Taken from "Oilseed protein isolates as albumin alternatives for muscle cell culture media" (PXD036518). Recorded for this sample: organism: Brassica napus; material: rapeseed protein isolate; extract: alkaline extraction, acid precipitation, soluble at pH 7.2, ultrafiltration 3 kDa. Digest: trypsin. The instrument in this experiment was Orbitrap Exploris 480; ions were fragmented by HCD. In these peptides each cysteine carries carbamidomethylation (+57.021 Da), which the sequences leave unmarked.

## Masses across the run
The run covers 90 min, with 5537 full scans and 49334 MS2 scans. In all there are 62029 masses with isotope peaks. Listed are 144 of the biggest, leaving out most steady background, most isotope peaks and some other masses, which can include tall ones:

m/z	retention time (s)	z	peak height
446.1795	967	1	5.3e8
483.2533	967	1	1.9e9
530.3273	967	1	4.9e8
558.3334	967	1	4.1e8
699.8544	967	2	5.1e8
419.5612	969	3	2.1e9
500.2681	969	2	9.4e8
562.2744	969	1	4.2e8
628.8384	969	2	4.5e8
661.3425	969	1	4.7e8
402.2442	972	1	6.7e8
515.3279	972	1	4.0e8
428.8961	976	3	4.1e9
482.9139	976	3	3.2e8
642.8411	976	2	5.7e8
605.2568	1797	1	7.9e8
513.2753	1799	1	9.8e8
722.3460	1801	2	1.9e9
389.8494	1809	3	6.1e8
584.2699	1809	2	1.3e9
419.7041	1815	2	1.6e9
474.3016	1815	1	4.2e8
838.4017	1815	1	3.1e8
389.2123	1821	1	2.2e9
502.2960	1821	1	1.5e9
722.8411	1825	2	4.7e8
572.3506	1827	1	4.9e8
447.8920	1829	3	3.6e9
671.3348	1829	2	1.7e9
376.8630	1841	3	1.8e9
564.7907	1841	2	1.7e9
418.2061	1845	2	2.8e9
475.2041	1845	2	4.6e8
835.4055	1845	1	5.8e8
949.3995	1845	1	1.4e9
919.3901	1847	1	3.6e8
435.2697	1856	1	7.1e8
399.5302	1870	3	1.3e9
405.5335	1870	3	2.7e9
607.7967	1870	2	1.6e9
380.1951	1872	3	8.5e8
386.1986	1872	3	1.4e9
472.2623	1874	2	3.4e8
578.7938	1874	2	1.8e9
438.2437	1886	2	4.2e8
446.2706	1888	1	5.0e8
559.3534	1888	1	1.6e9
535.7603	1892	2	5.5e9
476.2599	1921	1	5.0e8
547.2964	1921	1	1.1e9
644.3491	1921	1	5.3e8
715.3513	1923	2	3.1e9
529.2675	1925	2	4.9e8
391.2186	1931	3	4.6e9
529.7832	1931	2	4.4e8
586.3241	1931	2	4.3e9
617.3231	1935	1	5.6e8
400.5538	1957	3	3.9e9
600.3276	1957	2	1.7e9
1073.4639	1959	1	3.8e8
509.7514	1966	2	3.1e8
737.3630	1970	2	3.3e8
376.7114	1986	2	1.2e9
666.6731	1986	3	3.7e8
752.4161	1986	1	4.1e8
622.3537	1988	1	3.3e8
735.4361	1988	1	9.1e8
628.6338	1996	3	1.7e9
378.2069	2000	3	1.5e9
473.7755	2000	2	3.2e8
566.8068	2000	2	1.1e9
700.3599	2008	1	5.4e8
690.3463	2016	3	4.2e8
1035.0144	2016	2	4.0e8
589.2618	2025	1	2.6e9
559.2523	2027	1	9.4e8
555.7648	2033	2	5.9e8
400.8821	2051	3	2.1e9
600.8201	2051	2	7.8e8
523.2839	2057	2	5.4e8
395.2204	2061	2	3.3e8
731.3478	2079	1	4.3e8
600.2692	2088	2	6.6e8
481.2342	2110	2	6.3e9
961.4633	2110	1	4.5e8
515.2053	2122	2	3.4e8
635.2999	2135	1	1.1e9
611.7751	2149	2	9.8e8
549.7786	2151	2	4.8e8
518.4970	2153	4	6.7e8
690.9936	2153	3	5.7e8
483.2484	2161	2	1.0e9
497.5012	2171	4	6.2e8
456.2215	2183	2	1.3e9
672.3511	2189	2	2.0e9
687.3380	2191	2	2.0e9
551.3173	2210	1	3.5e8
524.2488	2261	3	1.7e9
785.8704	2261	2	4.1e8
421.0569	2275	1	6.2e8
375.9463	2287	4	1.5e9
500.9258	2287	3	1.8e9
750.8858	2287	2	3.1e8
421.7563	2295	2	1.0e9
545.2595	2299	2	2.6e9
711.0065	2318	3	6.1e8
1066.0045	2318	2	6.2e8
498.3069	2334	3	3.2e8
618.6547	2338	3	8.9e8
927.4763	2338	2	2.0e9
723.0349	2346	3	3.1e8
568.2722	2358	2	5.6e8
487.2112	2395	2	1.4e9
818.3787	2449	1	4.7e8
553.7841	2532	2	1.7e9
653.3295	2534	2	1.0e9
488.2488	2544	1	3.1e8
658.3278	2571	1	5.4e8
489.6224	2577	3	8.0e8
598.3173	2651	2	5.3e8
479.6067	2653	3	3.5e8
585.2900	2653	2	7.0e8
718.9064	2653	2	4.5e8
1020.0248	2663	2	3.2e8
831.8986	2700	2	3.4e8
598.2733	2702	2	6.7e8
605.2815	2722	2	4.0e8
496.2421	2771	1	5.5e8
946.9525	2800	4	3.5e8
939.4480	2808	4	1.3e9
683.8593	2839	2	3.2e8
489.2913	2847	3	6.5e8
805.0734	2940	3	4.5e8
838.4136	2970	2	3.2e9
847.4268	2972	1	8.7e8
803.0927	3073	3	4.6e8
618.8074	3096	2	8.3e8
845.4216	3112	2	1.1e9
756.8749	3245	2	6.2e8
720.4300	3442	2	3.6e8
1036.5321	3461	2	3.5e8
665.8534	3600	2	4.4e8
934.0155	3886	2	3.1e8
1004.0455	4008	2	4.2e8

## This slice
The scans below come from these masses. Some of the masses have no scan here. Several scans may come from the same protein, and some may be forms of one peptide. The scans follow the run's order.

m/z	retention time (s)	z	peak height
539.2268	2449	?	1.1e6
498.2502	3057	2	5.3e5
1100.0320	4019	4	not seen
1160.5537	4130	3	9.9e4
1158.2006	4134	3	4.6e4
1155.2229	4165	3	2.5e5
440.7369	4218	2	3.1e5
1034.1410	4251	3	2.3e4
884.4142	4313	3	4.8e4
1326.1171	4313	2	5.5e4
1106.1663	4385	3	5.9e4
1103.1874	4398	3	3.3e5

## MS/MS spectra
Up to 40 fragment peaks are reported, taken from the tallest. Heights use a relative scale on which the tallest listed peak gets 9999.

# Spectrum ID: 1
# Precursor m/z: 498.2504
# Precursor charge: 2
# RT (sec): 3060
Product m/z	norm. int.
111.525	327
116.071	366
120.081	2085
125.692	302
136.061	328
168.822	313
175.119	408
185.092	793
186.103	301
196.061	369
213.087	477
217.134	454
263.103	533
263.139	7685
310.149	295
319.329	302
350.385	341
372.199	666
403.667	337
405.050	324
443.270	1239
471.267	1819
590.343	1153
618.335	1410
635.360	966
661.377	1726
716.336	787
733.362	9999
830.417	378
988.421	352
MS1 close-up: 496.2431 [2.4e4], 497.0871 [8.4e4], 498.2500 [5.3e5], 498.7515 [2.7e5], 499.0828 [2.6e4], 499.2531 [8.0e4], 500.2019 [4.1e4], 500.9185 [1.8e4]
Possible identities: {"RTNVFDPF": "99%"}
Fragment matches:
733.36: b(6)+
263.14: y(2)+
120.08: F immonium
471.27: b(4)+
618.34: b(5)+
443.27: a(4)+
590.34: a(5)+
185.09: internal DP-CO
716.34: b(6)-NH3+
372.20: b(3)+
263.10: internal FD
213.09: internal DP
830.42: b(7)+

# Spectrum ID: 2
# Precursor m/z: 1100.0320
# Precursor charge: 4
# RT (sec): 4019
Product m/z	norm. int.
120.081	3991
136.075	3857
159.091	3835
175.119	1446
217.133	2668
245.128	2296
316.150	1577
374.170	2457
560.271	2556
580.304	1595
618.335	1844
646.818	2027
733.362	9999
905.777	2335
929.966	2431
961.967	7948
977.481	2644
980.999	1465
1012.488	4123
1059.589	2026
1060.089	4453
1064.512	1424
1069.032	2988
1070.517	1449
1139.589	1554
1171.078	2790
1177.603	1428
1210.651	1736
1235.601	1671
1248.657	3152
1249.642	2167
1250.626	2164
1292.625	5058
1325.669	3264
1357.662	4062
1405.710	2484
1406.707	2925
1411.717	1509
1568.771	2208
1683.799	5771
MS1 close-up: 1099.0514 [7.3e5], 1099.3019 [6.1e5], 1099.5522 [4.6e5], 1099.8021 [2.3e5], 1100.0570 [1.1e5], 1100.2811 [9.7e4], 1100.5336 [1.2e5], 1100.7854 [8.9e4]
Possible identities: {"RTNVFDPFSLDLYDPFEGFLTPSGM(+15.99)TNAPSKDVAAFTNAK": "90%"}
Fragment matches:
733.36: b(6)+
961.97: y(19)++
1683.80: b(14)+
1292.63: b(11)+
1012.49: y(20)++
1357.66: y(26)++
120.08: F immonium
136.08: Y immonium
1248.66: y(12)+
1069.03: y(21)++
1406.71: b(12)+ isotope
1171.08: y(23)++
217.13: internal PF-CO
977.48: b(8)+
560.27: internal PFSLD
1405.71: b(12)+
374.17: internal PFE
929.97: y(19)-CH4SO++
245.13: internal PF
1568.77: b(13)+
646.82: b(11)++
618.34: b(5)+
1235.60: y(24)++
580.30: y(5)+
316.15: internal SLD
1177.60: b(10)+
1064.51: b(9)+

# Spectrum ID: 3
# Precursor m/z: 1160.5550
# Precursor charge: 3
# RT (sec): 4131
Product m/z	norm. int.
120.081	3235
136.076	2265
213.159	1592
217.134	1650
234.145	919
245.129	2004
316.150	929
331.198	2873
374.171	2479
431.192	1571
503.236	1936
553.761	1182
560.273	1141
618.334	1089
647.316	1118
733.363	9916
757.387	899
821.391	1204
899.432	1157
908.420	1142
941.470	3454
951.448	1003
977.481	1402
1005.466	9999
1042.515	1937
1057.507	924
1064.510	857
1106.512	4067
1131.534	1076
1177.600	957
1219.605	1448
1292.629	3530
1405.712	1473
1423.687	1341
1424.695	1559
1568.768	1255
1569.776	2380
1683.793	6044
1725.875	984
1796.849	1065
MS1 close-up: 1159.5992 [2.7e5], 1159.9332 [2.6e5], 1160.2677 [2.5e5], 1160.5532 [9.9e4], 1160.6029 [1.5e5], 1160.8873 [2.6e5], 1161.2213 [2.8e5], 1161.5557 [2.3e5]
Relative to scan 2, the neutral mass is about 917.46 Da lighter. Shared peaks include scan 2's b(6)+, b(8)+, b(9)+, b(10)+, b(11)+, b(12)+, b(13)+ and b(14)+. Moved by the same mass, divided by the ion's charge: that scan's y(12)+ to 331.20 (y(3)+ here), y(19)++ to 503.24 (y(10)++ here), y(20)++ to 553.76 (y(11)++ here).
Possible identities: {"RTNVFDPFSLDLYDPFEGFLTPSGM(+15.99)TNAPSK": "99%"}
Fragment matches:
1005.47: y(10)+
733.36: b(6)+
1683.79: b(14)+
1106.51: y(11)+
1292.63: b(11)+
941.47: y(10)-CH4SO+
120.08: F immonium
331.20: y(3)+
374.17: y(7)-NH3++
136.08: Y immonium
245.13: internal PF
1042.52: y(11)-CH4SO+
503.24: y(10)++
217.13: internal PF-CO
431.19: internal PFEG
1424.70: y(14)+ isotope
1405.71: b(12)+
1219.61: y(12)+
977.48: b(8)+
1423.69: y(14)+
1568.77: b(13)+
821.39: y(8)+
553.76: y(11)++
908.42: y(9)+
560.27: internal PFSLD
618.33: b(5)+
1796.85: y(17)+
1177.60: b(10)+
316.15: internal SLD
1057.51: b(18)++
234.15: y(2)+
757.39: y(8)-CH4SO+
1064.51: b(9)+

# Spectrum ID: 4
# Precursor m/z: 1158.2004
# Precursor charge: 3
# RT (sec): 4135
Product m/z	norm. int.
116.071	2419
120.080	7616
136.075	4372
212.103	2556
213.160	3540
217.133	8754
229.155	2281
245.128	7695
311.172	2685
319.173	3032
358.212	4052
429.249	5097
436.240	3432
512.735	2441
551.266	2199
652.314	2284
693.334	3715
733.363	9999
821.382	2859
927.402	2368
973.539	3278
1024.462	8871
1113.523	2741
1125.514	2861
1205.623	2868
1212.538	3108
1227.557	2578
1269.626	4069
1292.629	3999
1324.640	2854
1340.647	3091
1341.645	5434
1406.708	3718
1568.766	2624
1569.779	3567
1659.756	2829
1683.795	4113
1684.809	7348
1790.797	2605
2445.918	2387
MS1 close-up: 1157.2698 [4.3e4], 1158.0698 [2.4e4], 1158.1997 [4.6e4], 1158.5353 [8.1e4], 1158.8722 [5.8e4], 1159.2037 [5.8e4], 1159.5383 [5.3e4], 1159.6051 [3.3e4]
Possible identities: {"RTNVFDPFSLDLYDPFEGFSTPSGMTN(+0.98)TTSK": "90%"}
Fragment matches:
733.36: b(6)+
1024.46: y(10)+
120.08: F immonium
1684.81: b(14)+ isotope
136.08: Y immonium
1683.80: b(14)+
1292.63: b(11)+
1569.78: b(13)+ isotope
436.24: y(4)+
1212.54: y(12)+
1125.51: y(11)+
1568.77: b(13)+
512.74: y(10)++
927.40: y(9)+
652.31: y(6)+
551.27: y(5)+

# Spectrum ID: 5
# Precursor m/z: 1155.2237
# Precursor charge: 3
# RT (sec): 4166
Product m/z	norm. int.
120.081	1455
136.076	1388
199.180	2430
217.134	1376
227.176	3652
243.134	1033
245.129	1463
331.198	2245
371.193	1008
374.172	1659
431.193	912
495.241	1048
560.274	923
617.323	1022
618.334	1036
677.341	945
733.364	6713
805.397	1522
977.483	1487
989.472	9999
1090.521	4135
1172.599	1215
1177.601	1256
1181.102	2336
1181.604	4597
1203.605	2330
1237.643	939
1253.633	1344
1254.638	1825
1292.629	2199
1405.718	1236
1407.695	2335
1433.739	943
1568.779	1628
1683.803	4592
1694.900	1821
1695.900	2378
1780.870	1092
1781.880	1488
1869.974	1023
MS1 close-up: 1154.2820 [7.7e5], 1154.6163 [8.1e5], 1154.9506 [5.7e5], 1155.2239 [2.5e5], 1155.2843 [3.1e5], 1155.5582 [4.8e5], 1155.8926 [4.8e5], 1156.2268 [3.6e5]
Compared with scan 3, this peptide measures about 15.99 Da lighter. The peaks in common include scan 3's b(6)+, b(8)+, b(10)+, b(11)+, b(12)+, b(13)+, b(14)+ and y(3)+. Shifted by that mass, divided by the ion's charge: scan 3's y(10)+ to 989.47, y(10)++ to 495.24, y(11)+ to 1090.52, y(12)+ to 1203.61, y(14)+ to 1407.70.
Possible identities: {"RTNVFDPFSLDLYDPFEGFLTPSGMTNAPSK": "99%"}
Fragment matches:
989.47: y(10)+
733.36: b(6)+
1683.80: b(14)+
1090.52: y(11)+
1407.70: y(14)+
1203.61: y(12)+
331.20: y(3)+
1292.63: b(11)+
374.17: internal PFE
1568.78: b(13)+
1781.88: b(15)+ isotope
977.48: b(8)+
245.13: internal PF
120.08: F immonium
136.08: Y immonium
217.13: internal PF-CO
1177.60: b(10)+
1405.72: b(12)+
1780.87: b(15)+
495.24: y(10)++
618.33: b(5)+
617.32: y(6)+
560.27: internal PFSLD
431.19: internal PFEG

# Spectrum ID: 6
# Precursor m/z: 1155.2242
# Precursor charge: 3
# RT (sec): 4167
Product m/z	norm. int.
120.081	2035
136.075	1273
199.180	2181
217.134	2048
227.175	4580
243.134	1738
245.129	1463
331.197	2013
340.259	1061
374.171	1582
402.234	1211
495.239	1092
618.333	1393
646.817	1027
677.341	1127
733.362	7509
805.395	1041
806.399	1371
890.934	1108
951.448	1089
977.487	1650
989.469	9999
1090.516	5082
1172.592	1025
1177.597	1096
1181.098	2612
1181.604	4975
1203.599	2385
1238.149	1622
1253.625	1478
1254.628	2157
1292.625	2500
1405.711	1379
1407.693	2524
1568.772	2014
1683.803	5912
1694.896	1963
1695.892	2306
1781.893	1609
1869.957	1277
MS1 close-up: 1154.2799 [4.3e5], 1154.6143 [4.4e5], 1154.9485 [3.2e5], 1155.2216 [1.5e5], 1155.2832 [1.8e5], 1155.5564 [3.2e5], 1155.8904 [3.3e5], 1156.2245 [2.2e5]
The same precursor as scan 5 and at about the same time. Recurring here: that scan's b(13)+, b(14)+, y(3)+, y(10)+, y(10)++, y(11)+, y(12)+ and y(14)+.
Possible identities: {"RTNVFDPFSLDLYDPFEGFLTPSGMTNAPSK": "99%"}
Fragment matches:
989.47: y(10)+
733.36: b(6)+
1683.80: b(14)+
1090.52: y(11)+
1407.69: y(14)+
1292.63: b(11)+
1203.60: y(12)+
217.13: internal PF-CO
120.08: F immonium
1568.77: b(13)+
331.20: y(3)+
977.49: b(8)+
374.17: internal PFE
245.13: internal PF
618.33: b(5)+
1405.71: b(12)+
136.08: Y immonium
402.23: y(4)+
890.93: b(15)++
1177.60: b(10)+
495.24: y(10)++
646.82: b(11)++

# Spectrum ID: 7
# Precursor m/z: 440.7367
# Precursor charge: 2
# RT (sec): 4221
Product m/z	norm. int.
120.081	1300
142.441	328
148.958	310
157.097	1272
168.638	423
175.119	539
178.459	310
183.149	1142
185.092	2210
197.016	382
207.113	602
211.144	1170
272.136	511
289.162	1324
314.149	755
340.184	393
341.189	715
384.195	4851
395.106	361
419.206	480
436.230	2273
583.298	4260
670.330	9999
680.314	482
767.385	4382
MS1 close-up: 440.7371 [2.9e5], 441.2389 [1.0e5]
Possible identities: {"IPSFFGGR": "99%"}
Fragment matches:
670.33: y(6)+
384.20: y(7)++
767.39: y(7)+
583.30: y(5)+
436.23: y(4)+
185.09: internal PS
289.16: y(3)+
120.08: F immonium
157.10: internal PS-CO
211.14: b(2)+
183.15: a(2)+
175.12: y(1)+
272.14: y(3)-NH3+
419.21: y(4)-NH3+

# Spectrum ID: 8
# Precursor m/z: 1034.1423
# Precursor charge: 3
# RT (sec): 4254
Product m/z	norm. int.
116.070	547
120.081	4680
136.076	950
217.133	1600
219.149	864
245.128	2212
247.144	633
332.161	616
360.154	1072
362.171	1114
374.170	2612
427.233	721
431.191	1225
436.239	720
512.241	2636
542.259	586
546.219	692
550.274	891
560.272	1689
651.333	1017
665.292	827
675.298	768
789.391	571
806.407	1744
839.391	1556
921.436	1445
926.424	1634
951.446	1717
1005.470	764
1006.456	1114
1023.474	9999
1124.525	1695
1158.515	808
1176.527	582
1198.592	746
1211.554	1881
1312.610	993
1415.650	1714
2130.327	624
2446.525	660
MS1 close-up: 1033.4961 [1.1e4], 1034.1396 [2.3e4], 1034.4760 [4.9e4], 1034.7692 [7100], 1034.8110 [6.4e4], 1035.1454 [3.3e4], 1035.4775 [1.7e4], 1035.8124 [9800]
Possible identities: {"VFDPFSLDLYDPFEGFSTPSGMTNTTSK": "99%"}
Fragment matches:
1023.47: y(10)+
120.08: F immonium
512.24: y(10)++
374.17: internal PFE
245.13: internal PF
1211.55: y(12)+
806.41: b(7)+
1415.65: y(14)+
1124.53: y(11)+
560.27: internal PFSLD
926.42: y(9)+
217.13: internal PF-CO
839.39: y(8)+
921.44: b(8)+
431.19: internal PFEG
362.17: b(3)+
1006.46: y(10)-NH3+
360.15: internal FDP
651.33: y(6)+
1312.61: b(11)+
136.08: Y immonium
219.15: a(2)+
665.29: internal PFEGFS
1005.47: y(10)-H2O+
436.24: y(4)+
247.14: b(2)+
332.16: internal PFS

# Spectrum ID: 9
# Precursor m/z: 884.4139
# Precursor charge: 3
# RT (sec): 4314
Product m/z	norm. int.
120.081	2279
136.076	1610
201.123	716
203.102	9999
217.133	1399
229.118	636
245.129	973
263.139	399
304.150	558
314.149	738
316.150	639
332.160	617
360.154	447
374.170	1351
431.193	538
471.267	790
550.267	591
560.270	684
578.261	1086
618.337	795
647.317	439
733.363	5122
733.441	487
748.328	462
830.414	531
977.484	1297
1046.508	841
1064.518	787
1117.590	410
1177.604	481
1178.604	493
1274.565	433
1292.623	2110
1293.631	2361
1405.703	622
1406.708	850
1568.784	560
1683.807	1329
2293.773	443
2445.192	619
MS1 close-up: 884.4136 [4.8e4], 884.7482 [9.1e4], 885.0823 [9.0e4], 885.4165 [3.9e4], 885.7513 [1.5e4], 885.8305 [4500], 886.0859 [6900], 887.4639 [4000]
Compared with scan 1, this peptide measures about 1655.73 Da heavier. Shared peaks include scan 1's b(4)+, b(5)+, b(6)+ and b(7)+.
Possible identities: {"RTNVFDPFSLDLYDPFEGFSTPS": "99%"}
Fragment matches:
203.10: y(2)+
733.36: b(6)+
1293.63: b(11)+ isotope
120.08: F immonium
1292.62: b(11)+
136.08: Y immonium
217.13: internal PF-CO
374.17: internal PFE
1683.81: b(14)+
977.48: b(8)+
578.26: internal PFEGF
245.13: internal PF
1406.71: b(12)+ isotope
1046.51: b(9)-H2O+
618.34: b(5)+
471.27: b(4)+
1064.52: b(9)+
314.15: internal PFS-H2O
201.12: internal SL
560.27: internal PFSLD
316.15: internal SLD
229.12: internal LD
1405.70: b(12)+
332.16: internal PFS
1568.78: b(13)+
304.15: y(3)+
431.19: internal PFEG
830.41: b(7)+
1178.60: b(10)+ isotope
1177.60: b(10)+
360.15: internal FDP

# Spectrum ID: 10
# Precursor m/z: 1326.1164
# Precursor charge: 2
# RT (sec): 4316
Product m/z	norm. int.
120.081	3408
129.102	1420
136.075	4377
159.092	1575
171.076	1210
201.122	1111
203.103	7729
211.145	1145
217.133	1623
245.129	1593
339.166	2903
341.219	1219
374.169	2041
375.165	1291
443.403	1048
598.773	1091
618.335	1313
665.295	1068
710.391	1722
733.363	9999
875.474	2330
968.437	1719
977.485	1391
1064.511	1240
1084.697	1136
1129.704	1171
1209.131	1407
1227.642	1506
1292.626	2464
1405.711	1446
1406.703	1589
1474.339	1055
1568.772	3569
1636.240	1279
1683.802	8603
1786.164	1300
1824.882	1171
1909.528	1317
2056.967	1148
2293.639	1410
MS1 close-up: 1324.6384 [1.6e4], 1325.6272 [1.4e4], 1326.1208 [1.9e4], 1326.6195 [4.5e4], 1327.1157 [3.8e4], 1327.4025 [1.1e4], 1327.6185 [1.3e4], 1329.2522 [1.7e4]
The same neutral mass as scan 9, at another charge and at about the same time. Recurring here: that scan's b(6)+, b(8)+, b(9)+, b(11)+, b(12)+, b(13)+, b(14)+ and y(2)+.
Possible identities: {"RTNVFDPFSLDLYDPFEGFSTPS": "90%"}
Fragment matches:
733.36: b(6)+
1683.80: b(14)+
203.10: y(2)+
136.08: Y immonium
1568.77: b(13)+
120.08: F immonium
1292.63: b(11)+
374.17: internal PFE
968.44: y(9)+
217.13: internal PF-CO
245.13: internal PF
1406.70: b(12)+ isotope
1405.71: b(12)+
977.49: b(8)+
618.34: b(5)+
1064.51: b(9)+
2056.97: b(17)+
201.12: internal SL
665.30: internal PFEGFS

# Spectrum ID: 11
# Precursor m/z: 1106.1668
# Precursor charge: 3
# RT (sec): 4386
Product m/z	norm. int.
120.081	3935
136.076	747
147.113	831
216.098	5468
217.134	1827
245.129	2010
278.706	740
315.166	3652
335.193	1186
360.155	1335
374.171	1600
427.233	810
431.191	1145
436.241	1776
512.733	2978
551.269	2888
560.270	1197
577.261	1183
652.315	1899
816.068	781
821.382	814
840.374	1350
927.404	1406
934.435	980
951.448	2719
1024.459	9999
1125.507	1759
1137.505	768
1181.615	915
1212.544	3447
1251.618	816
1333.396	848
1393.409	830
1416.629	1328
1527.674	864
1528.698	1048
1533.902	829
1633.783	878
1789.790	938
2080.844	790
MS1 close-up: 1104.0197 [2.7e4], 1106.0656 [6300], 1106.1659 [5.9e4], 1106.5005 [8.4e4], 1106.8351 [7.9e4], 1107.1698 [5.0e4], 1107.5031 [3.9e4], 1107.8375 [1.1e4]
Compared with scan 4, the neutral mass is about 156.10 Da lighter. Shared peaks include scan 4's y(4)+, y(5)+, y(6)+, y(9)+, y(10)+, y(10)++, y(11)+ and y(12)+. Shifted by that mass: that scan's b(6)+ to 577.26 (b(5)+ here).
Possible identities: {"TNVFDPFSLDLYDPFEGFSTPSGMTN(+0.98)TTSK": "99%"}
Fragment matches:
1024.46: y(10)+
216.10: b(2)+
120.08: F immonium
315.17: b(3)+
1212.54: y(12)+
512.73: y(10)++
551.27: y(5)+
245.13: internal PF
652.32: y(6)+
217.13: internal PF-CO
436.24: y(4)+
1125.51: y(11)+
374.17: internal PFE
927.40: y(9)+
840.37: y(8)+
360.16: internal FDP
1416.63: y(14)+
560.27: internal PFSLD
335.19: y(3)+
577.26: b(5)+
431.19: internal PFEG
1789.79: y(17)+
147.11: y(1)+
821.38: b(7)+
136.08: Y immonium

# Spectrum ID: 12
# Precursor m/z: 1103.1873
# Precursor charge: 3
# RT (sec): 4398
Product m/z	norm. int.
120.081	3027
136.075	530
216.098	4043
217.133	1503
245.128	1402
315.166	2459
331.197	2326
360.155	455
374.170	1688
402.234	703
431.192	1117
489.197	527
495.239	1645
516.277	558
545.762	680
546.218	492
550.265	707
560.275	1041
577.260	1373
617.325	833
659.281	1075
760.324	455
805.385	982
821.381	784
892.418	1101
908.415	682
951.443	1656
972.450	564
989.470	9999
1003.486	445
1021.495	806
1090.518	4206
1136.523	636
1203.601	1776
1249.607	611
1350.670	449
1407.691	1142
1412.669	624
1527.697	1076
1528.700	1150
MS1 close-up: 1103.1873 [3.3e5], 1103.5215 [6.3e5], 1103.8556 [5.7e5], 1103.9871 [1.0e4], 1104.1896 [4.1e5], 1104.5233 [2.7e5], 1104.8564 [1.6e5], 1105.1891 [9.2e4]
Against scan 5, the neutral mass is about 156.11 Da lighter. Recurring here: scan 5's y(3)+, y(6)+, y(10)+, y(10)++, y(11)+, y(12)+ and y(14)+. Shifted by that mass: that scan's b(6)+ to 577.26 (b(5)+ here), b(8)+ to 821.38 (b(7)+ here), b(10)+ to 1021.50 (b(9)+ here), b(11)+ to 1136.52 (b(10)+ here), b(12)+ to 1249.61 (b(11)+ here).
Possible identities: {"TNVFDPFSLDLYDPFEGFLTPSGMTNAPSK": "99%"}
Fragment matches:
989.47: y(10)+
1090.52: y(11)+
216.10: b(2)+
120.08: F immonium
315.17: b(3)+
331.20: y(3)+
1203.60: y(12)+
374.17: internal PFE
495.24: y(10)++
217.13: internal PF-CO
245.13: internal PF
577.26: b(5)+
1528.70: b(13)+ isotope
1407.69: y(14)+
431.19: internal PFEG
892.42: y(9)+
1527.70: b(13)+
560.28: internal PFSLD
805.39: y(8)+
617.33: y(6)+
1021.50: b(9)+
821.38: b(7)+
402.23: y(4)+
908.42: b(8)+
545.76: y(11)++
1136.52: b(10)+
1412.67: b(12)+
1249.61: b(11)+
972.45: y(10)-NH3+
516.28: y(5)+
136.08: Y immonium
489.20: internal DPFE
360.16: internal FDP
1350.67: y(13)+
1003.49: b(9)-H2O+

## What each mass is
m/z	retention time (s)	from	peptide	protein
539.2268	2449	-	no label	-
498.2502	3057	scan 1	RTNVFDPF	hypothetical protein (A0A816SWR0)
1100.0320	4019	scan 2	RTNVFDPFSLDLYDPFEGFLTPSGM(+15.99)TNAPSKDVAAFTNAK	hypothetical protein (A0A816SWR0)
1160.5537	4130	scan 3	RTNVFDPFSLDLYDPFEGFLTPSGM(+15.99)TNAPSK	hypothetical protein (A0A816SWR0)
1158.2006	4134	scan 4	RTNVFDPFSLDLYDPFEGFSTPSGMTN(+0.98)TTSK	a variant or close relative of hypothetical protein (A0A816SWR0)
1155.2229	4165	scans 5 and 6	RTNVFDPFSLDLYDPFEGFLTPSGMTNAPSK	hypothetical protein (A0A816SWR0)
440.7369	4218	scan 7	IPSFFGGR	hypothetical protein (A0A816SWR0)
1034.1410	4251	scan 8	VFDPFSLDLYDPFEGFSTPSGMTNTTSK	a variant or close relative of hypothetical protein (A0A816SWR0)
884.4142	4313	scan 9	RTNVFDPFSLDLYDPFEGFSTPS	a variant or close relative of hypothetical protein (A0A816SWR0)
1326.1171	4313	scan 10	RTNVFDPFSLDLYDPFEGFSTPS	a variant or close relative of hypothetical protein (A0A816SWR0)
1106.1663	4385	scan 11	TNVFDPFSLDLYDPFEGFSTPSGMTN(+0.98)TTSK	a variant or close relative of hypothetical protein (A0A816SWR0)
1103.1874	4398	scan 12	TNVFDPFSLDLYDPFEGFLTPSGMTNAPSK	hypothetical protein (A0A816SWR0)

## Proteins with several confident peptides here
- Scans 1, 2, 3, 4, 5, 6, 7, 8, 9, 10, 11 and 12: 9 peptides of hypothetical protein (DARMORV10_A06P20970.1, A0A816SWR0) or of its close relatives.